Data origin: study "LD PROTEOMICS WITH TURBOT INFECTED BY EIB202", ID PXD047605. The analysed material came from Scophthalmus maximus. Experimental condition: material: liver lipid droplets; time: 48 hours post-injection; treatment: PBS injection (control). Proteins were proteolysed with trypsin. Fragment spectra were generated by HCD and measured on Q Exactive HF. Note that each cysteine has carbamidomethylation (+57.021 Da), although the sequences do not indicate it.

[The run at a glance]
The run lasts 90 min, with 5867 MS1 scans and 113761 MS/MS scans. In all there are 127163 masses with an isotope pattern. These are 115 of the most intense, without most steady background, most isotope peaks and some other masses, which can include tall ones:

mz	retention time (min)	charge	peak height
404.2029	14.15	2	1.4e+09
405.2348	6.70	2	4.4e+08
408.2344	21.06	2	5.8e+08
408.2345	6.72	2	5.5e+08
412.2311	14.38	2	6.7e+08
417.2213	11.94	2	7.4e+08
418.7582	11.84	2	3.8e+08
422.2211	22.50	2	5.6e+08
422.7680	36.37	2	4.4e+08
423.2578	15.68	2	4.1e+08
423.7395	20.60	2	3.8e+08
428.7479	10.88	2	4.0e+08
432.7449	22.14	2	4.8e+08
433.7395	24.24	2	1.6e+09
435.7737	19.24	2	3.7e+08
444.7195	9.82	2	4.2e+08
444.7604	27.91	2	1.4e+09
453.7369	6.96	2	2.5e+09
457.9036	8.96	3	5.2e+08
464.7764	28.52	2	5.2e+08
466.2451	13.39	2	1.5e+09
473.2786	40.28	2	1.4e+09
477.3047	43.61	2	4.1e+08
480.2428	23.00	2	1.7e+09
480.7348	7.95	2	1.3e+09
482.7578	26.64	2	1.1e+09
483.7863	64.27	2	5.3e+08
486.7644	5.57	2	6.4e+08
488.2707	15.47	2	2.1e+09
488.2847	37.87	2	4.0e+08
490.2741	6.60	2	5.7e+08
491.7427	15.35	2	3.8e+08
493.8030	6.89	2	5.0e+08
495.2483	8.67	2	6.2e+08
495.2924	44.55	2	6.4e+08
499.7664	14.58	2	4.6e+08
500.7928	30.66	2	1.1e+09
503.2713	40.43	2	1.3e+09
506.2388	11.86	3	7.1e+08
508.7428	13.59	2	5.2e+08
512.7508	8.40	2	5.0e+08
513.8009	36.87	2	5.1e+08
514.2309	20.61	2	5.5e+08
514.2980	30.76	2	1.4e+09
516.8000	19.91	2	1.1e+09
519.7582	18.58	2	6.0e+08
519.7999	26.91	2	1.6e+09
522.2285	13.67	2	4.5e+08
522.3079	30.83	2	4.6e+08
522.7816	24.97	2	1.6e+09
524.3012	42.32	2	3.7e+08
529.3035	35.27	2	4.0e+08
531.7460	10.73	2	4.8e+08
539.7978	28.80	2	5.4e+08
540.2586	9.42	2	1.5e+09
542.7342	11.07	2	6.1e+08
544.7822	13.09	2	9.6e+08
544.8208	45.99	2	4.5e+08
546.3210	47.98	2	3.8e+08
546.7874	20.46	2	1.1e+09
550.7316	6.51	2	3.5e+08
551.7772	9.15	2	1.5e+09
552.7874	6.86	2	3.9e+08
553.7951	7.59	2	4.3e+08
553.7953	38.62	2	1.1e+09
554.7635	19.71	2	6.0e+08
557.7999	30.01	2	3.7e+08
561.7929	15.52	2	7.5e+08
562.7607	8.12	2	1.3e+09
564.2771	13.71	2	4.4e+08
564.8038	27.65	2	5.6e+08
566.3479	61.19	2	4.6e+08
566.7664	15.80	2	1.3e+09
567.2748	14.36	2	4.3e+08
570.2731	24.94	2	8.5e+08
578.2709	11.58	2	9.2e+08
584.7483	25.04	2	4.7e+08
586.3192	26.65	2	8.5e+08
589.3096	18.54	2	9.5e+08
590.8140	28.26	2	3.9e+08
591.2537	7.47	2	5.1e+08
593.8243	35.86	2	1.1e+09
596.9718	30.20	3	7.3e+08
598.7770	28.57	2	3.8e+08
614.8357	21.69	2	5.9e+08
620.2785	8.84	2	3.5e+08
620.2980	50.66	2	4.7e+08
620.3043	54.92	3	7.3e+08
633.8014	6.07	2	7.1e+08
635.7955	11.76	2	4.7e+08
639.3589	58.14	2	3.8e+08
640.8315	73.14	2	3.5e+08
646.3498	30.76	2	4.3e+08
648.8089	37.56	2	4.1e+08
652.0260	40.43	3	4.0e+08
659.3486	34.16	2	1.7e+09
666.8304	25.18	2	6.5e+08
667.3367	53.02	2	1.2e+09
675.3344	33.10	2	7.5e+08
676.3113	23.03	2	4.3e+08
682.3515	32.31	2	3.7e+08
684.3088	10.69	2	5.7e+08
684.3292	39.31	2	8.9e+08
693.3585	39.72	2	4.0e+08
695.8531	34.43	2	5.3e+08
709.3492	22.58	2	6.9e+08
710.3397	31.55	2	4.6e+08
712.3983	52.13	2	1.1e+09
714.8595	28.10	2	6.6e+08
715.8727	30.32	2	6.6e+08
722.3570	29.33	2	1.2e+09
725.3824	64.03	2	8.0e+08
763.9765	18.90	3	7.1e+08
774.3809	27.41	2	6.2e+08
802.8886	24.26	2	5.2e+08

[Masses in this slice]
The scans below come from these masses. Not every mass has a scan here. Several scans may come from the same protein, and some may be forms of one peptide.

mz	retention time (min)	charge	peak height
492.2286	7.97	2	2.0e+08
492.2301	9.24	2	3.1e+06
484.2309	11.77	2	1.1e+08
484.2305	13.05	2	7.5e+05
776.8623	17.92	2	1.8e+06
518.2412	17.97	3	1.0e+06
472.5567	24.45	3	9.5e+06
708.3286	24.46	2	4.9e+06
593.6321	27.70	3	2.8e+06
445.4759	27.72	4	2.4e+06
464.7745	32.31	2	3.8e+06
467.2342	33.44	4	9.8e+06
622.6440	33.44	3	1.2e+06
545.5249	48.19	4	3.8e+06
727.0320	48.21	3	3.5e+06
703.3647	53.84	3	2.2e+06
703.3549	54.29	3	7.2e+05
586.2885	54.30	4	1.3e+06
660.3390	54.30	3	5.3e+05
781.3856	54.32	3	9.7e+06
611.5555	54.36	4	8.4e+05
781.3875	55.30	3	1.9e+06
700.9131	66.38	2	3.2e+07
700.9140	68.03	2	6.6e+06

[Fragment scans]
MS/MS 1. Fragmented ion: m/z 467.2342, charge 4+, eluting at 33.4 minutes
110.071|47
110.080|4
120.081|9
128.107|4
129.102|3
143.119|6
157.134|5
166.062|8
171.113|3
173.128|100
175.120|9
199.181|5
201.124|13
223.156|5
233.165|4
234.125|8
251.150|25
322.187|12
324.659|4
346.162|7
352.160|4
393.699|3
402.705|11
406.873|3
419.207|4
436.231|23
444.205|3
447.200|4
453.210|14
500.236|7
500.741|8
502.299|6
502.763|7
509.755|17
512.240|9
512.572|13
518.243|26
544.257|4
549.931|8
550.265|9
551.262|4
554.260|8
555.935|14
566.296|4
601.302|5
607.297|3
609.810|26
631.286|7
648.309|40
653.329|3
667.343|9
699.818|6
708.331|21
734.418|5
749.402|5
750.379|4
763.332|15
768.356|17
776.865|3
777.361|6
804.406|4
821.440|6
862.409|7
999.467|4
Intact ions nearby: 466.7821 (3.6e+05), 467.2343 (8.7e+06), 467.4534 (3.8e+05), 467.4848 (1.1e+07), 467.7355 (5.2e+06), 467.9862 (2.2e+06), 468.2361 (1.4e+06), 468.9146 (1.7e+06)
Annotated peaks: 175.120 y1 +R, 322.187 y2 +F, 436.231 y3 +N, 551.262 y4 +D, 648.309 y5 +P, 324.659 y5 2+, 763.332 y6 +D, 862.409 y7 +V, 999.467 y8 +H, 500.236 y8 2+, 607.297 y10 2+ +TL, 708.331 y12 2+ +SD, 776.865 y13 2+ +H, 518.243 y13 3+, 555.935 y14 3+ +L, 201.124 b2 +SI, 653.329 b6, 502.763 b9 2+ +TLH, 609.810 b11 2+ +VD, 406.873 b11 3+, 419.207 y3-NH3, 631.286 y5-NH3, 699.818 y12-NH3 2+, 768.356 y13-NH3 2+, 173.128 a2, 223.156 int LH-CO, 251.150 int LH, 352.160 int HVD, 453.210 int LHSD, 110.071 imm H, 120.081 imm F, 500.741 y8 2+ isotope, 777.361 y13 2+ isotope
Likeliest peptide: SILHSDTLHVDPDNFR (almost certain, 99%)

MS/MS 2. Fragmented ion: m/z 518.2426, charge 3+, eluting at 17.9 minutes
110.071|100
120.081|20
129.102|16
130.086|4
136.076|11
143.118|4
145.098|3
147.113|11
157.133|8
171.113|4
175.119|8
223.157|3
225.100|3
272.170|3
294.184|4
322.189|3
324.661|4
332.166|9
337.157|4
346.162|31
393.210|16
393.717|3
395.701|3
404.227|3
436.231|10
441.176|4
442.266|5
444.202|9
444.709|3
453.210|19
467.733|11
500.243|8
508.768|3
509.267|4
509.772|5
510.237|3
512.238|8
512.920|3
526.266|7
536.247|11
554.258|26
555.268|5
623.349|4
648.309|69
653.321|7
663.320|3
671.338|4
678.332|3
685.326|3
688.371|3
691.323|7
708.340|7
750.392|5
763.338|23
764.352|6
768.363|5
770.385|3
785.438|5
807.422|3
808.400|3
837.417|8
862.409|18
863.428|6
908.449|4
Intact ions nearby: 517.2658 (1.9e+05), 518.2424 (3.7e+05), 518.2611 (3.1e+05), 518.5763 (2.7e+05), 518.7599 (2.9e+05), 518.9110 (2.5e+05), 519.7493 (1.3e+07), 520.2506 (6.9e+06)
Against scan 1, this peptide measures about 313.20 Da lighter. Recurring here: scan 1's y2, y3, y5, y5 2+, y6, y7, y8 2+ and y12 2+. Moved by the same mass, divided by the ion's charge: that scan's b9 2+ to 346.162 (b6 2+ here), b11 2+ to 453.210 (b8 2+ here).
Annotated peaks: 175.119 y1 +R, 322.189 y2 +F, 436.231 y3 +N, 648.309 y5 +PD, 324.661 y5 2+, 763.338 y6 +D, 862.409 y7 +V, 500.243 y8 2+ +H, 708.340 y12 2+, 225.100 b2 +HS, 441.176 b4 +DT, 554.258 b5 +L, 691.323 b6 +H, 346.162 b6 2+, 395.701 b7 2+ +V, 453.210 b8 2+ +D, 536.247 b5-H2O, 337.157 b6-H2O 2+, 444.202 b8-H2O 2+, 526.266 a5, 663.320 a6, 512.238 parent-H2O 3+, 110.071 imm H, 120.081 imm F
Likeliest peptide: HSDTLHVDPDNFR (almost certain, 99%)

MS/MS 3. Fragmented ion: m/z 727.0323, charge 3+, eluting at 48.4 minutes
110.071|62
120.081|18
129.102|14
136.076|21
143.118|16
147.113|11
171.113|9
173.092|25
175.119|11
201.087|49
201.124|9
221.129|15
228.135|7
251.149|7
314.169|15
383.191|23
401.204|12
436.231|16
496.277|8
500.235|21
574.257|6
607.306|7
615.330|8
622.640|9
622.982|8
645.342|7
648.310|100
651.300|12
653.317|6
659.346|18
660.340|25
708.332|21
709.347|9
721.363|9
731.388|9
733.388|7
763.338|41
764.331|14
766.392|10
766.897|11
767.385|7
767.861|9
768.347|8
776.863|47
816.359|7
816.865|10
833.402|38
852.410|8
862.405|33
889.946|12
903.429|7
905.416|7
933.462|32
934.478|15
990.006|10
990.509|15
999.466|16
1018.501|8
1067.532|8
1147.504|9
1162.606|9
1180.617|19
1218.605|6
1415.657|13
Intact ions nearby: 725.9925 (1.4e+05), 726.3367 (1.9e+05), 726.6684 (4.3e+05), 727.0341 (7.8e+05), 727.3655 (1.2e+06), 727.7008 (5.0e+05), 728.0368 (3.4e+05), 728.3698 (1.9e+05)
Against scan 1, the neutral mass is about 313.17 Da heavier. Shared peaks include that scan's y5, y6, y7, y8, y8 2+, y10 2+, y12 2+ and y13 2+. Moved by the same mass, divided by the ion's charge: that scan's b9 2+ to 659.346 (b12 2+ here), b11 2+ to 766.392 (b14 2+ here), y13 3+ to 622.640 (y16 3+ here), y14 3+ to 660.340 (y17 3+ here).
Annotated peaks: 175.119 y1 +R, 436.231 y3 +NF, 648.310 y5 +PD, 763.338 y6 +D, 862.405 y7 +V, 999.466 y8 +H, 500.235 y8 2+, 607.306 y10 2+ +TL, 1415.657 y12 +SD, 708.332 y12 2+, 776.863 y13 2+ +H, 833.402 y14 2+ +L, 889.946 y15 2+ +I, 933.462 y16 2+ +S, 622.640 y16 3+, 990.006 y17 2+ +L, 660.340 y17 3+, 201.087 b2 +AE, 314.169 b3 +L, 401.204 b4 +S, 1067.532 b10, 1180.617 b11 +L, 659.346 b12 2+ +H, 766.392 b14 2+ +VD, 767.861 y13-H2O 2+, 768.347 y13-NH3 2+, 383.191 b4-H2O, 496.277 b5-H2O, 1162.606 b11-H2O, 173.092 a2, 721.363 parent-NH3 3+, 201.124 int LS, 251.149 int LH, 110.071 imm H, 120.081 imm F, 766.897 b14 2+ isotope, 990.509 y17 2+ isotope
Likeliest peptide: AELSILHSDTLHVDPDNFR (almost certain, 99%)

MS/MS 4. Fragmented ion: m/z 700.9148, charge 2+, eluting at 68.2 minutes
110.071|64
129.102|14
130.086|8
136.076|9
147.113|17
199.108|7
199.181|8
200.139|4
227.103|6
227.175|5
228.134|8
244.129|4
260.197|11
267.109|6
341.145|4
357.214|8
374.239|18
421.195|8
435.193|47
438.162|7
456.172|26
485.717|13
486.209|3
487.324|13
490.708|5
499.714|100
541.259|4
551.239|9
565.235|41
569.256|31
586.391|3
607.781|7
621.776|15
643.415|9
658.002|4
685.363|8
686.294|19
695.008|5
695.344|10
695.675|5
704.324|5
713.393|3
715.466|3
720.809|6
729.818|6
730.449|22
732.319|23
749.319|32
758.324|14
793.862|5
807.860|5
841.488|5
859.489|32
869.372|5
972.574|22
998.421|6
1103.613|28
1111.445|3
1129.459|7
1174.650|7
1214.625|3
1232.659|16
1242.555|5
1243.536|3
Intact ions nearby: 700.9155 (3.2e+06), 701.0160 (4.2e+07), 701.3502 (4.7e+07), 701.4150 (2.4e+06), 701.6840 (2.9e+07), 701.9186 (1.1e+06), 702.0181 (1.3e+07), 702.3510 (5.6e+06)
Annotated peaks: 147.113 y1 +K, 715.466 y7, 1103.613 y10 +DCL, 1174.650 y11 +A, 227.175 b2 +LL, 129.102 y1-H2O, 130.086 y1-NH3, 200.139 y2-H2O, 199.181 a2
Likeliest peptide: LLADCLTIVIAAK (highly likely, 90%)

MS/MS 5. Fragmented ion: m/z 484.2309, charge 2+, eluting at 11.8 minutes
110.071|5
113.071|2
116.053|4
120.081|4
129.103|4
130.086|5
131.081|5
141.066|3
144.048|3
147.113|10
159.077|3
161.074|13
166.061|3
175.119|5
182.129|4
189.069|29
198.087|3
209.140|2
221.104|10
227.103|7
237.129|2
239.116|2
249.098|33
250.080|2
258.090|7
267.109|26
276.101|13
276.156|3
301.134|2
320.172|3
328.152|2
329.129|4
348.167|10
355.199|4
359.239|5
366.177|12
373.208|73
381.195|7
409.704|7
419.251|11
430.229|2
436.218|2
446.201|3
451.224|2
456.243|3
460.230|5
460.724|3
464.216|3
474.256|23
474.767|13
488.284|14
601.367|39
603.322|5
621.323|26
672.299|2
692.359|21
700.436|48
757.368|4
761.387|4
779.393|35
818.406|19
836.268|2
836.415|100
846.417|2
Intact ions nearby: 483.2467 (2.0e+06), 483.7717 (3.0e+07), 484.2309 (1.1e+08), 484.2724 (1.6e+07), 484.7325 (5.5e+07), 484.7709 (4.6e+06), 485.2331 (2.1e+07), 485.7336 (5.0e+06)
Annotated peaks: 147.113 y1 +K, 276.156 y2 +E, 373.208 y3 +P, 474.256 y4 +T, 621.323 y5 +F, 692.359 y6 +A, 779.393 y7 +S, 836.415 y8 +G, 189.069 b2 +MG, 276.101 b3 +S, 129.103 y1-H2O, 130.086 y1-NH3, 355.199 y3-H2O, 456.243 y4-H2O, 761.387 y7-H2O, 381.195 y7-H2O 2+, 818.406 y8-H2O, 409.704 y8-H2O 2+, 258.090 b3-H2O, 329.129 b4-H2O, 161.074 a2, 131.081 int SA-CO, 141.066 int SA-H2O, 159.077 int SA, 227.103 int PE, 328.152 int TPE, 120.081 imm F
Likeliest peptide: MGSAFTPEK (almost certain, 99%)
Probable second peptide in the scan: EHVIEALR/2 at m/z 483.77, with 175.119 y1, 267.109 b2, 359.239 y3, 366.177 b3, 488.284 y4, 601.367 y5, 700.436 y6

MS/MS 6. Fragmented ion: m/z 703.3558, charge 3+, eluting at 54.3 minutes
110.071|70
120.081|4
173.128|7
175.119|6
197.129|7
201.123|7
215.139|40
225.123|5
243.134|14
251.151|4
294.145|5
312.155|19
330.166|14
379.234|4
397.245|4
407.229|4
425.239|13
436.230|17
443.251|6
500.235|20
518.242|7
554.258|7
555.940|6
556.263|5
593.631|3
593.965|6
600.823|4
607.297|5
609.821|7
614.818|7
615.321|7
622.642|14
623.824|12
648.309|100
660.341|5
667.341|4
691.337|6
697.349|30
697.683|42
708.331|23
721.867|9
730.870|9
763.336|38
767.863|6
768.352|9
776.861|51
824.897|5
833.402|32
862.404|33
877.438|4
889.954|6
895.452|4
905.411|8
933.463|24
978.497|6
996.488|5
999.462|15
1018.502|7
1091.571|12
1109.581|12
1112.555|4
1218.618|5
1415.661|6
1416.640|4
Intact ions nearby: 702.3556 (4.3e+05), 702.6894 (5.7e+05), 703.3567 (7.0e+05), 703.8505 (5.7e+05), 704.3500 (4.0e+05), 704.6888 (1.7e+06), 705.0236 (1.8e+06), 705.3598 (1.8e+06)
Relative to scan 3, this peptide measures about 71.03 Da lighter. Recurring here: scan 3's y10 2+, y12, y12 2+, y13 2+, y14 2+, y16 2+, y16 3+ and y17 3+. Moved by the same mass, divided by the ion's charge: that scan's b3 to 243.134 (b2 here), b4 to 330.166 (b3 here), b11 to 1109.581 (b10 here), b12 2+ to 623.824 (b11 2+ here), b14 2+ to 730.870 (b13 2+ here).
Annotated peaks: 175.119 y1 +R, 436.230 y3 +NF, 648.309 y5 +PD, 763.336 y6 +D, 862.404 y7 +V, 999.462 y8 +H, 500.235 y8 2+, 1112.555 y9 +L, 607.297 y10 2+ +T, 1415.661 y12 +SD, 708.331 y12 2+, 776.861 y13 2+ +H, 833.402 y14 2+ +L, 593.631 y15 3+ +I, 933.463 y16 2+ +S, 622.642 y16 3+, 660.341 y17 3+ +L, 243.134 b2 +EL, 330.166 b3 +S, 443.251 b4 +I, 895.452 b8, 1109.581 b10 +TL, 623.824 b11 2+ +H, 730.870 b13 2+ +VD, 768.352 y13-NH3 2+, 225.123 b2-H2O, 312.155 b3-H2O, 425.239 b4-H2O, 877.438 b8-H2O, 978.497 b9-H2O, 1091.571 b10-H2O, 614.818 b11-H2O 2+, 721.867 b13-H2O 2+, 215.139 a2, 697.349 parent-H2O 3+, 697.683 parent-NH3 3+, 173.128 int LS-CO, 201.123 int LS, 251.151 int LH, 110.071 imm H, 120.081 imm F, 593.965 y15 3+ isotope, 615.321 b11-H2O 2+ isotope
Likeliest peptide: ELSILHSDTLHVDPDNFR (almost certain, 99%)

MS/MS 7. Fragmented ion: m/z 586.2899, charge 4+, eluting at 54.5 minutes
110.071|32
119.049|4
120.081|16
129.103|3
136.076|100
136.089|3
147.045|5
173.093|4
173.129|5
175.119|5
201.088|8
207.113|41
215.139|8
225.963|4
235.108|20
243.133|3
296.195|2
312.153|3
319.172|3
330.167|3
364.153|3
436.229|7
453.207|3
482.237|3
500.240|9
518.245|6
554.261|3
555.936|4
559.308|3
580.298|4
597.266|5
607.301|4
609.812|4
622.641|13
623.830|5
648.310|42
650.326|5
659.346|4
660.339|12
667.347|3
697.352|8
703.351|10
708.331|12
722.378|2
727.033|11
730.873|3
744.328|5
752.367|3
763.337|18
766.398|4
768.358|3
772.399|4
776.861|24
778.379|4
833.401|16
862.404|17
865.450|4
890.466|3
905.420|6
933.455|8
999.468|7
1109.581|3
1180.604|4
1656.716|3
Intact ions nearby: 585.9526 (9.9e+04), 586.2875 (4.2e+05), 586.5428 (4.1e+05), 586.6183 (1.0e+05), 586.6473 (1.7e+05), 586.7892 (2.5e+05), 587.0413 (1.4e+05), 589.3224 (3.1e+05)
Compared with scan 3, the neutral mass is about 163.06 Da heavier. The peaks in common include scan 3's y8 2+, y10 2+, y12 2+, y13 2+, y14 2+, y16 2+, y16 3+ and y17 3+. Moved by the same mass: scan 3's b2 to 364.153 (b3 here).
Annotated peaks: 175.119 y1 +R, 436.229 y3 +NF, 648.310 y5 +PD, 763.337 y6 +D, 862.404 y7 +V, 999.468 y8 +H, 500.240 y8 2+, 607.301 y10 2+ +TL, 708.331 y12 2+ +SD, 776.861 y13 2+ +H, 518.245 y13 3+, 833.401 y14 2+ +L, 555.936 y14 3+, 933.455 y16 2+ +SI, 622.641 y16 3+, 660.339 y17 3+ +L, 703.351 y18 3+ +E, 727.033 y19 3+ +A, 235.108 b2 +YA, 364.153 b3 +E, 659.346 b6-H2O, 207.113 a2, 173.093 int AE-CO, 201.088 int AE, 215.139 int TL, 243.133 int EL, 312.153 int VDP, 330.167 int ELS, 453.207 int LHSD, 110.071 imm H, 120.081 imm F, 136.076 imm Y
Likeliest peptide: YAELSILHSDTLHVDPDNFR (almost certain, 99%)

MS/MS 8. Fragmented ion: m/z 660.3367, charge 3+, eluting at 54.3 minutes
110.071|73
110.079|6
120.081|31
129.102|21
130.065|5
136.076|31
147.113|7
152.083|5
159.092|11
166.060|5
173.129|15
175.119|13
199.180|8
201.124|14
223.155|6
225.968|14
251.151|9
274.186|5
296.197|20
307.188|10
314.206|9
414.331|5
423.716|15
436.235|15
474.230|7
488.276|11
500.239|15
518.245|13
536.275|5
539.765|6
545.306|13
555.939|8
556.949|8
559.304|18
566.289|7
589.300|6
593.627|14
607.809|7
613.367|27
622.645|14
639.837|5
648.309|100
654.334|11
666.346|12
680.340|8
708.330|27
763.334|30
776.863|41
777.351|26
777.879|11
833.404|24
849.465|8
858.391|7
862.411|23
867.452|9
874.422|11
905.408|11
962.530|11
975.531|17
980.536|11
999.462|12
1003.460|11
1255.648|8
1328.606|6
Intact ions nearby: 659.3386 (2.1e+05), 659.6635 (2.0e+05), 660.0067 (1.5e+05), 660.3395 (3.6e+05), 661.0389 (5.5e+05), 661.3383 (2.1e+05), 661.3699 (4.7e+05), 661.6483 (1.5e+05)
Against scan 1, the neutral mass is about 113.08 Da heavier. Shared peaks include scan 1's y5, y6, y7, y8, y8 2+, y12 2+, y13 2+ and y14 3+. Shifted by that mass, divided by the ion's charge: that scan's b2 to 314.206 (b3 here), b9 2+ to 559.304 (b10 2+ here), b11 2+ to 666.346 (b12 2+ here).
Annotated peaks: 175.119 y1 +R, 436.235 y3 +NF, 648.309 y5 +PD, 763.334 y6 +D, 862.411 y7 +V, 999.462 y8 +H, 500.239 y8 2+, 1328.606 y11 +DTL, 708.330 y12 2+ +S, 776.863 y13 2+ +H, 833.404 y14 2+ +L, 555.939 y14 3+, 622.645 y16 3+ +SI, 201.124 b2 +LS, 314.206 b3 +I, 867.452 b8, 980.536 b9 +L, 559.304 b10 2+ +H, 666.346 b12 2+ +VD, 296.197 b3-H2O, 962.530 b9-H2O, 173.129 a2, 654.334 parent-H2O 3+, 223.155 int LH-CO, 251.151 int LH, 110.071 imm H, 120.081 imm F
Likeliest peptide: LSILHSDTLHVDPDNFR (almost certain, 99%)

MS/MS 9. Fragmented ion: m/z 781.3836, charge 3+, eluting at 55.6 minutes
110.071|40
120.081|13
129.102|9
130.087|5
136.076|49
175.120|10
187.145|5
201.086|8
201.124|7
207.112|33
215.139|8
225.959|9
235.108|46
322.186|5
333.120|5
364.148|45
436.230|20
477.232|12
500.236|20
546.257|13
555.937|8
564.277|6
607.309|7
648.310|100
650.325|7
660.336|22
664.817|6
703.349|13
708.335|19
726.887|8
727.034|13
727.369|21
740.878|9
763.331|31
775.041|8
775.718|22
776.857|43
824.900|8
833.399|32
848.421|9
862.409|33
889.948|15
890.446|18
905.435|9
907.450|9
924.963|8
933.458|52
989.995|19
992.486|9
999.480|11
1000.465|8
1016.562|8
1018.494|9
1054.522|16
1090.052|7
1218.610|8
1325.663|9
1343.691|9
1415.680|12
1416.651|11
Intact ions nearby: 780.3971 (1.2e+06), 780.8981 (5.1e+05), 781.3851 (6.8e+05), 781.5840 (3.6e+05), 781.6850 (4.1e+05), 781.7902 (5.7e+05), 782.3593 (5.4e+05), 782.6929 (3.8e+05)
Same neutral mass as scan 7, at another charge. Shared peaks include that scan's y10 2+, y12 2+, y13 2+, y14 2+, y16 2+, y17 3+, y18 3+ and y19 3+.
Annotated peaks: 175.120 y1 +R, 322.186 y2 +F, 436.230 y3 +N, 648.310 y5 +PD, 763.331 y6 +D, 862.409 y7 +V, 999.480 y8 +H, 500.236 y8 2+, 607.309 y10 2+ +TL, 664.817 y11 2+ +D, 1415.680 y12 +S, 708.335 y12 2+, 776.857 y13 2+ +H, 833.399 y14 2+ +L, 889.948 y15 2+ +I, 933.458 y16 2+ +S, 989.995 y17 2+ +L, 660.336 y17 3+, 1054.522 y18 2+ +E, 703.349 y18 3+, 1090.052 y19 2+ +A, 727.034 y19 3+, 235.108 b2 +YA, 364.148 b3 +E, 477.232 b4 +L, 564.277 b5 +S, 1343.691 b12, 740.878 b13 2+ +H, 824.900 y14-NH3 2+, 924.963 y16-NH3 2+, 546.257 b5-H2O, 1325.663 b12-H2O, 207.112 a2, 775.718 parent-NH3 3+, 187.145 int TL-CO, 201.086 int AE, 201.124 int LS, 215.139 int TL, 110.071 imm H, 120.081 imm F, 136.076 imm Y, 727.369 y19 3+ isotope, 890.446 y15 2+ isotope
Likeliest peptide: YAELSILHSDTLHVDPDNFR (almost certain, 99%)

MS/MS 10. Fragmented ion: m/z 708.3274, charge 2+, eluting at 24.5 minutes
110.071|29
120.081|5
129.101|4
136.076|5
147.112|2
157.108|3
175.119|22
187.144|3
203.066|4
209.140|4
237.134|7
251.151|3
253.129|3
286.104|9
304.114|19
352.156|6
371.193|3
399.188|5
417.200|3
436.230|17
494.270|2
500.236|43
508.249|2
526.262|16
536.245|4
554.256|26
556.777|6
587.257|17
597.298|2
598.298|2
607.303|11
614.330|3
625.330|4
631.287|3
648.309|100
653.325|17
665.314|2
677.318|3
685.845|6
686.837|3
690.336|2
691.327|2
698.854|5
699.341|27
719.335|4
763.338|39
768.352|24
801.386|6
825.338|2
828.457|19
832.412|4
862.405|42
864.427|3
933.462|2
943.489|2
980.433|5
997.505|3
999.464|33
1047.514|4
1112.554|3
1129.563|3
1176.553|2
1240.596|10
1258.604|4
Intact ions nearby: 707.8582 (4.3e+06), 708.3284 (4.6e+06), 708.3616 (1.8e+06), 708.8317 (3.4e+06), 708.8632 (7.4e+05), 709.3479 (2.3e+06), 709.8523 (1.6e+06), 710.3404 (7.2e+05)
Relative to scan 2, this peptide measures about 137.07 Da lighter. Recurring here: that scan's y1, y3, y5, y6, y7 and y8 2+. Shifted by that mass: scan 2's b4 to 304.114 (b3 here), b5 to 417.200 (b4 here), b6 to 554.256 (b5 here).
Annotated peaks: 175.119 y1 +R, 436.230 y3 +NF, 648.309 y5 +PD, 763.338 y6 +D, 862.405 y7 +V, 999.464 y8 +H, 500.236 y8 2+, 1112.554 y9 +L, 556.777 y9 2+, 607.303 y10 2+ +T, 203.066 b2 +SD, 304.114 b3 +T, 417.200 b4 +L, 554.256 b5 +H, 653.325 b6 +V, 768.352 b7 +D, 980.433 b9 +PD, 157.108 y1-H2O, 631.287 y5-NH3, 598.298 y10-H2O 2+, 286.104 b3-H2O, 399.188 b4-H2O, 536.245 b5-H2O, 526.262 a5, 625.330 a6, 209.140 int HV-CO, 237.134 int HV, 251.151 int LH, 110.071 imm H, 120.081 imm F
Likeliest peptide: SDTLHVDPDNFR (almost certain, 99%)

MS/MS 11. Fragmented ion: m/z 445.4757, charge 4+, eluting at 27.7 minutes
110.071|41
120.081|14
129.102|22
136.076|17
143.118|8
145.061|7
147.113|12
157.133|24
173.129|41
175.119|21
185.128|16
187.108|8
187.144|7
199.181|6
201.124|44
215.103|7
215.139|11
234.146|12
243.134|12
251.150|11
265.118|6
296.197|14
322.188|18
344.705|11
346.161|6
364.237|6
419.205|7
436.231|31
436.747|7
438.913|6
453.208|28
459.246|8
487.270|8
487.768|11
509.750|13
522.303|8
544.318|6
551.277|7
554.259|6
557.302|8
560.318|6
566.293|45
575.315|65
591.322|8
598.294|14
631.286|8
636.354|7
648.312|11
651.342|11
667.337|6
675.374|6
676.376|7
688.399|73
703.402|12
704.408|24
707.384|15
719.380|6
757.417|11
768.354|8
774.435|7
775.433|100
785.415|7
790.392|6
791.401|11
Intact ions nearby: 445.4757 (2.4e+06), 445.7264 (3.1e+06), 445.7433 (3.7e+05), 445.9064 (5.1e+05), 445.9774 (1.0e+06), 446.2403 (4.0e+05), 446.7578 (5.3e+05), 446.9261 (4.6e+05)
Against scan 1, this peptide measures about 87.03 Da lighter. The peaks in common include that scan's y1, y2, y3 and y5. Moved by the same mass, divided by the ion's charge: that scan's b6 to 566.293 (b5 here), b9 2+ to 459.246 (b8 2+ here).
Annotated peaks: 175.119 y1 +R, 322.188 y2 +F, 436.231 y3 +N, 648.312 y5 +PD, 364.237 b3 +ILH, 566.293 b5 +SD, 667.337 b6 +T, 459.246 b8 2+ +LH, 419.205 y3-NH3, 631.286 y5-NH3, 598.294 y10-H2O 2+, 768.354 y13-NH3 2+, 199.181 a2, 453.208 int LHSD, 110.071 imm H, 120.081 imm F
Likeliest peptide: ILHSDTLHVDPDNFR (almost certain, 99%)

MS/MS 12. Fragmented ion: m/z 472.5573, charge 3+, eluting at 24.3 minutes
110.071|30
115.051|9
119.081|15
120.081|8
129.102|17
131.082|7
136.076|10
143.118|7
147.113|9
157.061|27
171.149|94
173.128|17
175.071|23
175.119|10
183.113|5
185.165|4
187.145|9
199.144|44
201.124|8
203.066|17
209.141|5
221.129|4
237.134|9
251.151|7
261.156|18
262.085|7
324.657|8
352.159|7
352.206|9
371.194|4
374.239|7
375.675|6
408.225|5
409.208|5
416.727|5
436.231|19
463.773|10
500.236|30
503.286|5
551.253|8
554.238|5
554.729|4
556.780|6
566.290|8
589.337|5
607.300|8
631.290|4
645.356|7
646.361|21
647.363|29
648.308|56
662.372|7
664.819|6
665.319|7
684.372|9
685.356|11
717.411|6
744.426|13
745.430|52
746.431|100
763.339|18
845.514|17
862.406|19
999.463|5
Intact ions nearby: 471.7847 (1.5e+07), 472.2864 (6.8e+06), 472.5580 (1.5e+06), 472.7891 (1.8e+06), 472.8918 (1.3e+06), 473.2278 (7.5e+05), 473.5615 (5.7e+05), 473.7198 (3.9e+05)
The same neutral mass as scan 10, in a different charge state and at about the same time. The peaks in common include that scan's y3, y5, y6, y7, y8, y8 2+, y9 2+ and y10 2+.
Annotated peaks: 175.119 y1 +R, 436.231 y3 +NF, 551.253 y4 +D, 648.308 y5 +P, 324.657 y5 2+, 763.339 y6 +D, 862.406 y7 +V, 999.463 y8 +H, 500.236 y8 2+, 556.780 y9 2+ +L, 607.300 y10 2+ +T, 664.819 y11 2+ +D, 203.066 b2 +SD, 631.290 y5-NH3, 375.675 b7-H2O 2+, 175.071 a2, 352.159 int HVD, 110.071 imm H, 120.081 imm F, 665.319 y11 2+ isotope
Likeliest peptide: SDTLHVDPDNFR (almost certain, 99%)

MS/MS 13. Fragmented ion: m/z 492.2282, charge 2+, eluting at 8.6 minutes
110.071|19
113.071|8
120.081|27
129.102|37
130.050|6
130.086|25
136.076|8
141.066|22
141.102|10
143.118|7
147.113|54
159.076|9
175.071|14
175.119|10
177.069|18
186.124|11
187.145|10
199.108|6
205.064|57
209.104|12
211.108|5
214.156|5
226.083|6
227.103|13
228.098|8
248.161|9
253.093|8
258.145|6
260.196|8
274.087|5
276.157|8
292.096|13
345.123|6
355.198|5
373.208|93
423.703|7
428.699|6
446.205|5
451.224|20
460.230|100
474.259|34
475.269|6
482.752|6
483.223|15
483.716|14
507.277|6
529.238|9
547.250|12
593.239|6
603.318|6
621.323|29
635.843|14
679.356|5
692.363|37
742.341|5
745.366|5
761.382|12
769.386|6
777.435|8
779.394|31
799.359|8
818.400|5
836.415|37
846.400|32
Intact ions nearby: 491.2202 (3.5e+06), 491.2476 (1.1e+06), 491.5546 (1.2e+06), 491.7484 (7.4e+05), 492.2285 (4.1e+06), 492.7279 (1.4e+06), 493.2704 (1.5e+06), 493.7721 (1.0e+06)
Against scan 5, the neutral mass is about 15.99 Da heavier. The peaks in common include scan 5's y1, y2, y3, y4, y5, y6, y7 and y8. Moved by the same mass: scan 5's b2 to 205.064, b3 to 292.096.
Annotated peaks: 147.113 y1 +K, 276.157 y2 +E, 373.208 y3 +P, 474.259 y4 +T, 621.323 y5 +F, 692.363 y6 +A, 779.394 y7 +S, 836.415 y8 +G, 205.064 b2 +M(ox)G, 292.096 b3 +S, 129.102 y1-H2O, 130.086 y1-NH3, 258.145 y2-H2O, 355.198 y3-H2O, 603.318 y5-H2O, 761.382 y7-H2O, 818.400 y8-H2O, 141.066 b2-CH4SO, 228.098 b3-CH4SO, 274.087 b3-H2O, 345.123 b4-H2O, 446.205 b5-CH4SO, 547.250 b6-CH4SO, 593.239 b6-H2O, 177.069 a2, 460.230 parent-CH4SO 2+, 483.223 parent-H2O 2+, 483.716 parent-NH3 2+, 159.076 int SA, 199.108 int TP, 227.103 int PE, 120.081 imm F
Likeliest peptide: M(ox)GSAFTPEK (almost certain, 99%)

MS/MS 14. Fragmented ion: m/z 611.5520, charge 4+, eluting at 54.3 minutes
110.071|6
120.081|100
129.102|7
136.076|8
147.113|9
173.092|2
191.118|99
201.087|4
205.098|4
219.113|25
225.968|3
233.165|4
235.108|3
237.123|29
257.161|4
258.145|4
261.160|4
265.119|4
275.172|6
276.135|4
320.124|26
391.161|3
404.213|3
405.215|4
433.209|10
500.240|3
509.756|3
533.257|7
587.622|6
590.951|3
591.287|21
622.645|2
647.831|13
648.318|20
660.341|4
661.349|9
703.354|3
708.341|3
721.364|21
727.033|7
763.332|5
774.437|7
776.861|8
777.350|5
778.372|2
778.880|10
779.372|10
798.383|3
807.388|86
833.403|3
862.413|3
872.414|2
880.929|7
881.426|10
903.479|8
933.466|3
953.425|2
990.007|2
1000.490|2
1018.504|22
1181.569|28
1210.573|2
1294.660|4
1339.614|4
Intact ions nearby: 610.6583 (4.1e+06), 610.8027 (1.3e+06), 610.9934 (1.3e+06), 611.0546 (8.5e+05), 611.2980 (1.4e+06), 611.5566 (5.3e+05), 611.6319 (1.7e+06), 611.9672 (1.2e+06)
Against scan 7, the neutral mass is about 101.05 Da heavier. Recurring here: scan 7's y12 2+, y13 2+, y14 2+, y16 2+, y16 3+, y17 3+, y18 3+ and y19 3+.
Annotated peaks: 276.135 y4 2+, 648.318 y5 +P, 763.332 y6 +D, 862.413 y7 +V, 500.240 y8 2+ +H, 708.341 y12 2+, 776.861 y13 2+ +H, 833.403 y14 2+ +L, 933.466 y16 2+ +SI, 622.645 y16 3+, 990.007 y17 2+ +L, 660.341 y17 3+, 703.354 y18 3+ +E, 727.033 y19 3+ +A, 265.119 b2 +TY, 533.257 y4-H2O, 880.929 y15-H2O 2+, 881.426 y15-NH3 2+, 237.123 a2, 110.071 imm H, 120.081 imm F, 136.076 imm Y
Likeliest peptide: TYAELSILHSDTLHVDPDNFR (almost certain, 99%)

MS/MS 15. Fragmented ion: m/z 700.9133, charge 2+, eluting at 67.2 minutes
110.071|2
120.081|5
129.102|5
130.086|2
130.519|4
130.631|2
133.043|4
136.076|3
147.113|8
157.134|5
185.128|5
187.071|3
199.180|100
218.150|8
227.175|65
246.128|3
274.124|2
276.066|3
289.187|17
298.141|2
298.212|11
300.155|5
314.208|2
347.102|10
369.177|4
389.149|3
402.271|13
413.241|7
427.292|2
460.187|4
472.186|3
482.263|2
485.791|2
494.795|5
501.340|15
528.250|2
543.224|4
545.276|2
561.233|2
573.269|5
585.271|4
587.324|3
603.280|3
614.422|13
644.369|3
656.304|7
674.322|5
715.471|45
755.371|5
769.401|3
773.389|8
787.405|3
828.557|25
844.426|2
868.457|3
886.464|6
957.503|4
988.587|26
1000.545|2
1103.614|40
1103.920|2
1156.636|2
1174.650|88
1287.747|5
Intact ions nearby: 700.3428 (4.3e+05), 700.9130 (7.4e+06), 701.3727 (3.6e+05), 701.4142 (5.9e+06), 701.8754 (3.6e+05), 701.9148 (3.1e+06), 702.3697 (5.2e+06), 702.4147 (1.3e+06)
The same precursor as scan 4. Shared peaks include that scan's b2, y1, y7, y10 and y11.
Annotated peaks: 147.113 y1 +K, 218.150 y2 +A, 289.187 y3 +A, 402.271 y4 +I, 501.340 y5 +V, 614.422 y6 +I, 715.471 y7 +T, 828.557 y8 +L, 988.587 y9 +C, 494.795 y9 2+, 1103.614 y10 +D, 1174.650 y11 +A, 644.369 y12 2+ +L, 227.175 b2 +LL, 298.212 b3 +A, 413.241 b4 +D, 573.269 b5 +C, 787.405 b7 +LT, 129.102 y1-H2O, 130.086 y1-NH3, 485.791 y9-H2O 2+, 1156.636 y11-H2O, 199.180 a2, 545.276 a5, 157.134 int LA-CO, 185.128 int LA, 187.071 int AD, 246.128 int CL-CO, 274.124 int CL, 276.066 int DC, 300.155 int LAD, 314.208 int TIV, 347.102 int ADC, 389.149 int DCL, 427.292 int LTIV, 460.187 int LADC, 133.043 imm C(cam)
Likeliest peptide: LLADCLTIVIAAK (almost certain, 99%)

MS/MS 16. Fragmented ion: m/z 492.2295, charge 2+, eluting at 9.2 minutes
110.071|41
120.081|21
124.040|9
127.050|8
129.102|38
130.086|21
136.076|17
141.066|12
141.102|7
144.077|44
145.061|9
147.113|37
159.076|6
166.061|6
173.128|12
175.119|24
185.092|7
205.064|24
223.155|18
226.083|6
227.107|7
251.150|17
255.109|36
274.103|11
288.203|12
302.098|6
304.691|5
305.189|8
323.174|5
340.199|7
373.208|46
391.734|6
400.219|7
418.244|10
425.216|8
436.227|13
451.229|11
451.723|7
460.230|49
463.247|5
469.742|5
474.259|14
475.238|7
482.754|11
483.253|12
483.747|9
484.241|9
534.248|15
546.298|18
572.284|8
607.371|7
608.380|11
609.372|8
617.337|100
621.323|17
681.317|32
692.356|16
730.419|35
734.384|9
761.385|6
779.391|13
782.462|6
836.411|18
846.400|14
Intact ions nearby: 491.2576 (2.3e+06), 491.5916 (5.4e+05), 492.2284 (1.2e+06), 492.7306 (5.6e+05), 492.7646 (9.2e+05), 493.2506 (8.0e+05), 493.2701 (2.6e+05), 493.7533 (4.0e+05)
Same precursor as scan 13. The peaks in common include that scan's b2, y1, y3, y4, y5, y6, y7 and y8.
Annotated peaks: 147.113 y1 +K, 373.208 y3 +PE, 474.259 y4 +T, 621.323 y5 +F, 692.356 y6 +A, 779.391 y7 +S, 836.411 y8 +G, 205.064 b2 +M(ox)G, 129.102 y1-H2O, 130.086 y1-NH3, 761.385 y7-H2O, 141.066 b2-CH4SO, 460.230 parent-CH4SO 2+, 120.081 imm F
Likeliest peptide: M(ox)GSAFTPEK (almost certain, 99%)

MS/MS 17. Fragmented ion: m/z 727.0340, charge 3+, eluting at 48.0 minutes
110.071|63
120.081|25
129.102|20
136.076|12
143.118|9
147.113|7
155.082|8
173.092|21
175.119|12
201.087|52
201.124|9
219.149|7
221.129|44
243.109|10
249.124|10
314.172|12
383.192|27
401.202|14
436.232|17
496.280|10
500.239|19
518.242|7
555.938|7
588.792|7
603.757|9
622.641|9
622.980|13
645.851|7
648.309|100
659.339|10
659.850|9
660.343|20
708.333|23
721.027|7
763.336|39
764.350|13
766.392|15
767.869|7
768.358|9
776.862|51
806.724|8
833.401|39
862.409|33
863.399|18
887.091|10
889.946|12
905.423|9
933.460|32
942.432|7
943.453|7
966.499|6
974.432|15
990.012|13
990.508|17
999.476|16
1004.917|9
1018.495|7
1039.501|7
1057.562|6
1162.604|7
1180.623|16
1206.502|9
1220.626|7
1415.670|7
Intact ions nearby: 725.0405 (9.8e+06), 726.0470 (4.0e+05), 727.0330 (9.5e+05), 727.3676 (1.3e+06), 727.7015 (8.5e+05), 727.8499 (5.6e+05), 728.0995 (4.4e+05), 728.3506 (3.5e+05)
Same precursor as scan 3 and at about the same time. Recurring here: scan 3's y12 2+, y13 2+, y14 2+, y15 2+, y16 2+, y16 3+, y17 2+ and y17 3+.
Annotated peaks: 175.119 y1 +R, 436.232 y3 +NF, 648.309 y5 +PD, 763.336 y6 +D, 862.409 y7 +V, 999.476 y8 +H, 500.239 y8 2+, 1415.670 y12, 708.333 y12 2+, 776.862 y13 2+ +H, 833.401 y14 2+ +L, 889.946 y15 2+ +I, 933.460 y16 2+ +S, 622.641 y16 3+, 990.012 y17 2+ +L, 660.343 y17 3+, 201.087 b2 +AE, 314.172 b3 +L, 401.202 b4 +S, 966.499 b9, 1180.623 b11 +TL, 659.339 b12 2+ +H, 766.392 b14 2+ +VD, 767.869 y13-H2O 2+, 768.358 y13-NH3 2+, 383.192 b4-H2O, 496.280 b5-H2O, 1162.604 b11-H2O, 173.092 a2, 721.027 parent-H2O 3+, 201.124 int LS, 110.071 imm H, 120.081 imm F, 622.980 y16 3+ isotope, 990.508 y17 2+ isotope
Likeliest peptide: AELSILHSDTLHVDPDNFR (almost certain, 99%)

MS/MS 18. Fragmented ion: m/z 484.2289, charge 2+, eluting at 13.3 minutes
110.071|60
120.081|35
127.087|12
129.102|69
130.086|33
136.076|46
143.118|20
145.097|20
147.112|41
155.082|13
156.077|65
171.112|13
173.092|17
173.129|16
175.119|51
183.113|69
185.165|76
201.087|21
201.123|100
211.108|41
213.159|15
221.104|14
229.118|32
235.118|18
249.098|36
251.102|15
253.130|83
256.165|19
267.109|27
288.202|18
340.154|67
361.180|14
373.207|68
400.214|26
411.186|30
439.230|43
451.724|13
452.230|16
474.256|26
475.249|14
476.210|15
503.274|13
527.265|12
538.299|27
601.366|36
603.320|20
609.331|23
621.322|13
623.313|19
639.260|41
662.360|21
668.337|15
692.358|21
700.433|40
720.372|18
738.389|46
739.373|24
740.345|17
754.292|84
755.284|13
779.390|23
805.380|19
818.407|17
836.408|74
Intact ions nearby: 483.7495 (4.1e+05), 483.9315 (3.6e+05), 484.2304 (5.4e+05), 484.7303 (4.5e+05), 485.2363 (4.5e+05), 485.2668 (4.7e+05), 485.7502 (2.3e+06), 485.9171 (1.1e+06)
Same precursor as scan 5, but 2 min later. Shared peaks include that scan's y1, y3, y4, y5, y6, y7 and y8.
Annotated peaks: 147.112 y1 +K, 373.207 y3 +PE, 474.256 y4 +T, 621.322 y5 +F, 692.358 y6 +A, 779.390 y7 +S, 836.408 y8 +G, 129.102 y1-H2O, 130.086 y1-NH3, 229.118 y4-NH3 2+, 818.407 y8-H2O, 120.081 imm F
Likeliest peptide: MGSAFTPEK (highly likely, 90%)

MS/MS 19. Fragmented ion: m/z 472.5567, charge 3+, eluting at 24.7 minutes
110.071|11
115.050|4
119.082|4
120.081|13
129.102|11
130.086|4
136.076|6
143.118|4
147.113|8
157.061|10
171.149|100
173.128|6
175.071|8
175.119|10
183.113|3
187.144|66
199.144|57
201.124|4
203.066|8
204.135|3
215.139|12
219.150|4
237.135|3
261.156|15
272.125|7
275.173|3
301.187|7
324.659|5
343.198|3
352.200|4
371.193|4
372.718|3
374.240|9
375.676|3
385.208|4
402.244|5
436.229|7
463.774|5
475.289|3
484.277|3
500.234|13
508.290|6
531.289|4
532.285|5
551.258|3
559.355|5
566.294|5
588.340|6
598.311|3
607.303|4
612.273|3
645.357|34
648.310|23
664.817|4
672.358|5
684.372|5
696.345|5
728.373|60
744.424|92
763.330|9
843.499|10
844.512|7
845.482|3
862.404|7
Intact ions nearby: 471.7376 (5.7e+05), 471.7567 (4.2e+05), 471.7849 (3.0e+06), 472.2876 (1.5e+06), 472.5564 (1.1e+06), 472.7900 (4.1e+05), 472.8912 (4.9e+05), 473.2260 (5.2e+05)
The same precursor as scan 12 and at about the same time. Recurring here: scan 12's y4, y5, y5 2+, y6, y7, y8 2+, y10 2+ and y11 2+.
Annotated peaks: 175.119 y1 +R, 436.229 y3 +NF, 551.258 y4 +D, 648.310 y5 +P, 324.659 y5 2+, 763.330 y6 +D, 862.404 y7 +V, 500.234 y8 2+ +H, 607.303 y10 2+ +TL, 664.817 y11 2+ +D, 203.066 b2 +SD, 375.676 b7-H2O 2+, 612.273 b11-H2O 2+, 175.071 a2, 110.071 imm H, 120.081 imm F
Likeliest peptide: SDTLHVDPDNFR (almost certain, 99%)

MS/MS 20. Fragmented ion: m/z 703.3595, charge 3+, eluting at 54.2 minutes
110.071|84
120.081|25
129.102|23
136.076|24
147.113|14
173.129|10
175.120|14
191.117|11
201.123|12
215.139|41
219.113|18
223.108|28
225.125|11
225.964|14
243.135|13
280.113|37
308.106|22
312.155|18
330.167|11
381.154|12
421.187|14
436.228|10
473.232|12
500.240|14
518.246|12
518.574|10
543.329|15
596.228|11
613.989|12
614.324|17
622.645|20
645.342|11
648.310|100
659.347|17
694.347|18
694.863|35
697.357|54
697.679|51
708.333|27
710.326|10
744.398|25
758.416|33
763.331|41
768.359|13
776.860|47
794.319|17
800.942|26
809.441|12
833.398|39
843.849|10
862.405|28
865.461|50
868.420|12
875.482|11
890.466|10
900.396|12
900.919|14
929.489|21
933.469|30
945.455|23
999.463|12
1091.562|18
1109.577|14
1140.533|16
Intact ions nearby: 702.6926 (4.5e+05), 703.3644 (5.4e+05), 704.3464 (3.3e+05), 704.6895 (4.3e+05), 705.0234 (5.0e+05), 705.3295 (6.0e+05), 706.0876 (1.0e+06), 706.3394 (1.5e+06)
The same precursor as scan 6 and at about the same time. Recurring here: scan 6's y7, y8, y8 2+, y12 2+, y13 2+, y14 2+, y16 2+ and y16 3+.
Annotated peaks: 175.120 y1 +R, 436.228 y3 +NF, 648.310 y5 +PD, 763.331 y6 +D, 862.405 y7 +V, 999.463 y8 +H, 500.240 y8 2+, 708.333 y12 2+, 776.860 y13 2+ +H, 833.398 y14 2+ +L, 933.469 y16 2+ +SI, 622.645 y16 3+, 243.135 b2 +EL, 330.167 b3 +S, 1109.577 b10, 768.359 y13-NH3 2+, 225.125 b2-H2O, 312.155 b3-H2O, 1091.562 b10-H2O, 215.139 a2, 697.357 parent-H2O 3+, 697.679 parent-NH3 3+, 173.129 int LS-CO, 201.123 int LS, 110.071 imm H, 120.081 imm F
Likeliest peptide: ELSILHSDTLHVDPDNFR (highly likely, 90%)

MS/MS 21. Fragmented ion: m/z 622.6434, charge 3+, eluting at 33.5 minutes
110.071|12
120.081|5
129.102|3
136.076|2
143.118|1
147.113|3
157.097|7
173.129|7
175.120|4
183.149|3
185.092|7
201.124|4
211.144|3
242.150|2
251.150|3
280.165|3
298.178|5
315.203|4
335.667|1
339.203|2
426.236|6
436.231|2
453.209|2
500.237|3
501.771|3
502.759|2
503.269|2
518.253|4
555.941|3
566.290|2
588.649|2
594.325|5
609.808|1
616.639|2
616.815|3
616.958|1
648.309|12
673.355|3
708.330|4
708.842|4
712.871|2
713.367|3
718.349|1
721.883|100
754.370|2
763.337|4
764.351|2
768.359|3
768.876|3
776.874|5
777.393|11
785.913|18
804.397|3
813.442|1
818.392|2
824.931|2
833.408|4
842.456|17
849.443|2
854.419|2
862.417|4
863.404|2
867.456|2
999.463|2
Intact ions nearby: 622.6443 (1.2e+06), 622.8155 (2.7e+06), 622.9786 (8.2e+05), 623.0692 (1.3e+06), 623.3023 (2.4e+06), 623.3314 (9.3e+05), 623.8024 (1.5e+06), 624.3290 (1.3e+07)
The same neutral mass as scan 1, at another charge and at about the same time. Recurring here: scan 1's y5, y6, y7, y8, y8 2+, y12 2+, y13 2+ and y14 3+.
Annotated peaks: 175.120 y1 +R, 436.231 y3 +NF, 648.309 y5 +PD, 763.337 y6 +D, 862.417 y7 +V, 999.463 y8 +H, 500.237 y8 2+, 708.330 y12 2+, 776.874 y13 2+ +H, 833.408 y14 2+ +L, 555.941 y14 3+, 201.124 b2 +SI, 754.370 b7, 867.456 b8 +L, 502.759 b9 2+ +H, 609.808 b11 2+ +VD, 768.359 y13-NH3 2+, 849.443 b8-H2O, 764.351 b14-NH3 2+, 173.129 a2, 616.639 parent-H2O 3+, 616.958 parent-NH3 3+, 453.209 int LHSD, 110.071 imm H, 120.081 imm F
Likeliest peptide: SILHSDTLHVDPDNFR (almost certain, 99%)

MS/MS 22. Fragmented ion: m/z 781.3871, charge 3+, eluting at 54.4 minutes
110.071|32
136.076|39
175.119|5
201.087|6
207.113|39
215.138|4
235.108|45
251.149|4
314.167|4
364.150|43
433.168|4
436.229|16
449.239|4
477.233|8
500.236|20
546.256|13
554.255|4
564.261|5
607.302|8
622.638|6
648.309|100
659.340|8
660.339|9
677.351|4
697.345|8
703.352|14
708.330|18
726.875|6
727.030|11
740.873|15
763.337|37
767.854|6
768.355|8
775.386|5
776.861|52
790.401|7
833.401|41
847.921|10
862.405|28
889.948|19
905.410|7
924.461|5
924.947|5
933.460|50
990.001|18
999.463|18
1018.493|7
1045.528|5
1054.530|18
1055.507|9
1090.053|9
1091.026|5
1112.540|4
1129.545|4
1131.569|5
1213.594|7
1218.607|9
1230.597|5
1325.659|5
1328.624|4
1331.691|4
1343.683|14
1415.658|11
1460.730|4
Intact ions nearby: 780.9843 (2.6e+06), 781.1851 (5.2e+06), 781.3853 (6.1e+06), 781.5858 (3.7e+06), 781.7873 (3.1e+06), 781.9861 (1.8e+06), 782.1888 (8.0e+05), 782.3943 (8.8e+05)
Same neutral mass as scan 7, in a different charge state and at about the same time. Shared peaks include scan 7's y10 2+, y12 2+, y13 2+, y14 2+, y16 2+, y17 3+, y18 3+ and y19 3+.
Annotated peaks: 175.119 y1 +R, 436.229 y3 +NF, 648.309 y5 +PD, 763.337 y6 +D, 862.405 y7 +V, 999.463 y8 +H, 500.236 y8 2+, 1112.540 y9 +L, 1213.594 y10 +T, 607.302 y10 2+, 1328.624 y11 +D, 1415.658 y12 +S, 708.330 y12 2+, 776.861 y13 2+ +H, 833.401 y14 2+ +L, 889.948 y15 2+ +I, 933.460 y16 2+ +S, 990.001 y17 2+ +L, 660.339 y17 3+, 1054.530 y18 2+ +E, 703.352 y18 3+, 727.030 y19 3+ +A, 235.108 b2 +YA, 364.150 b3 +E, 477.233 b4 +L, 564.261 b5 +S, 677.351 b6 +I, 1129.545 b10, 1230.597 b11 +T, 1343.683 b12 +L, 740.873 b13 2+ +H, 790.401 b14 2+ +V, 847.921 b15 2+ +D, 767.854 y13-H2O 2+, 924.461 y16-H2O 2+, 924.947 y16-NH3 2+, 546.256 b5-H2O, 659.340 b6-H2O, 207.113 a2, 449.239 a4, 775.386 parent-H2O 3+, 201.087 int AE, 215.138 int TL, 251.149 int LH, 110.071 imm H, 136.076 imm Y, 768.355 y13-H2O 2+ isotope
Likeliest peptide: YAELSILHSDTLHVDPDNFR (almost certain, 99%)

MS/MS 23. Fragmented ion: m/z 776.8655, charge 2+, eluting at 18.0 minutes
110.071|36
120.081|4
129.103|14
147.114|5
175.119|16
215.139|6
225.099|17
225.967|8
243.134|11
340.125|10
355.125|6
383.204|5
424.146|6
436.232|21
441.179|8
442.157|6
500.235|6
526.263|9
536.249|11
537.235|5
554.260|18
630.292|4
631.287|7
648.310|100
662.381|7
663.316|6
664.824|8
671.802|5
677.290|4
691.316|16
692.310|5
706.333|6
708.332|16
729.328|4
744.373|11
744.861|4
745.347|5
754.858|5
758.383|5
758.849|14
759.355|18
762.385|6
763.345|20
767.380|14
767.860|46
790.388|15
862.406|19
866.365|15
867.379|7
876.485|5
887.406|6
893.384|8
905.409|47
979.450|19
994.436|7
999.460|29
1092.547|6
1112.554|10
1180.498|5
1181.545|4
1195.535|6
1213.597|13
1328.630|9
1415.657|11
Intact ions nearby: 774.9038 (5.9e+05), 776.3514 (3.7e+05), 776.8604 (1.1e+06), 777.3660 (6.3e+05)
Same neutral mass as scan 2, at another charge and at about the same time. Recurring here: that scan's b6, y1, y3, y5, y6, y7, y8 2+ and y12 2+.
Annotated peaks: 175.119 y1 +R, 436.232 y3 +NF, 648.310 y5 +PD, 763.345 y6 +D, 862.406 y7 +V, 999.460 y8 +H, 500.235 y8 2+, 1112.554 y9 +L, 1213.597 y10 +T, 1328.630 y11 +D, 664.824 y11 2+, 1415.657 y12 +S, 708.332 y12 2+, 225.099 b2 +HS, 340.125 b3 +D, 441.179 b4 +T, 554.260 b5 +L, 691.316 b6 +H, 790.388 b7 +V, 905.409 b8 +D, 630.292 y5-H2O, 631.287 y5-NH3, 536.249 b5-H2O, 887.406 b8-H2O, 526.263 a5, 767.860 parent-H2O 2+, 215.139 int TL, 442.157 int DPDN, 110.071 imm H, 120.081 imm F
Likeliest peptide: HSDTLHVDPDNFR (almost certain, 99%)

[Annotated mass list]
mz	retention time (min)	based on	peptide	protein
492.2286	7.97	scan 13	M(ox)GSAFTPEK	Beta-type globin (A0A2U9CN82)
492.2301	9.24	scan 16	M(ox)GSAFTPEK	Beta-type globin (A0A2U9CN82)
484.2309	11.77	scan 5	MGSAFTPEK	Beta-type globin (A0A2U9CN82)
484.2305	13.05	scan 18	MGSAFTPEK	Beta-type globin (A0A2U9CN82)
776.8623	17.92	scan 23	HSDTLHVDPDNFR	Beta-type globin (A0A2U9CN82)
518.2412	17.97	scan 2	HSDTLHVDPDNFR	Beta-type globin (A0A2U9CN82)
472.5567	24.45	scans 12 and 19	SDTLHVDPDNFR	Beta-type globin (A0A2U9CN82)
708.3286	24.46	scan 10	SDTLHVDPDNFR	Beta-type globin (A0A2U9CN82)
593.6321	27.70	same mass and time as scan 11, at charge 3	ILHSDTLHVDPDNFR	Beta-type globin (A0A2U9CN82)
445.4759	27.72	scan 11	ILHSDTLHVDPDNFR	Beta-type globin (A0A2U9CN82)
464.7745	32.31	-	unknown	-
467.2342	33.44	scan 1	SILHSDTLHVDPDNFR	Beta-type globin (A0A2U9CN82)
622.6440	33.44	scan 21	SILHSDTLHVDPDNFR	Beta-type globin (A0A2U9CN82)
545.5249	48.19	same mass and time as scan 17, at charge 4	AELSILHSDTLHVDPDNFR	Beta-type globin (A0A2U9CN82)
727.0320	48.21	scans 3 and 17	AELSILHSDTLHVDPDNFR	Beta-type globin (A0A2U9CN82)
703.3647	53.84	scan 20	ELSILHSDTLHVDPDNFR	Beta-type globin (A0A2U9CN82)
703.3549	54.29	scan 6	ELSILHSDTLHVDPDNFR	Beta-type globin (A0A2U9CN82)
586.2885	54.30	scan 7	YAELSILHSDTLHVDPDNFR	Beta-type globin (A0A2U9CN82)
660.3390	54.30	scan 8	LSILHSDTLHVDPDNFR	Beta-type globin (A0A2U9CN82)
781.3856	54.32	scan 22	YAELSILHSDTLHVDPDNFR	Beta-type globin (A0A2U9CN82)
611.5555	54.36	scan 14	TYAELSILHSDTLHVDPDNFR	Beta-type globin (A0A2U9CN82)
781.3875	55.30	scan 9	YAELSILHSDTLHVDPDNFR	Beta-type globin (A0A2U9CN82)
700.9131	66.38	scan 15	LLADCLTIVIAAK	Beta-type globin (A0A2U9CN82)
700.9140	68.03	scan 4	LLADCLTIVIAAK	Beta-type globin (A0A2U9CN82)

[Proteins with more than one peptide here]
- Scans 1, 2, 3, 4, 5, 6, 7, 8, 9, 10, 11, 12, 13, 14, 15, 16, 17, 18, 19, 20, 21, 22 and 23: 11 peptides of Beta-type globin (SMAX5B_020227, A0A2U9CN82). These scans cover residues 85-127 of its 147 residues.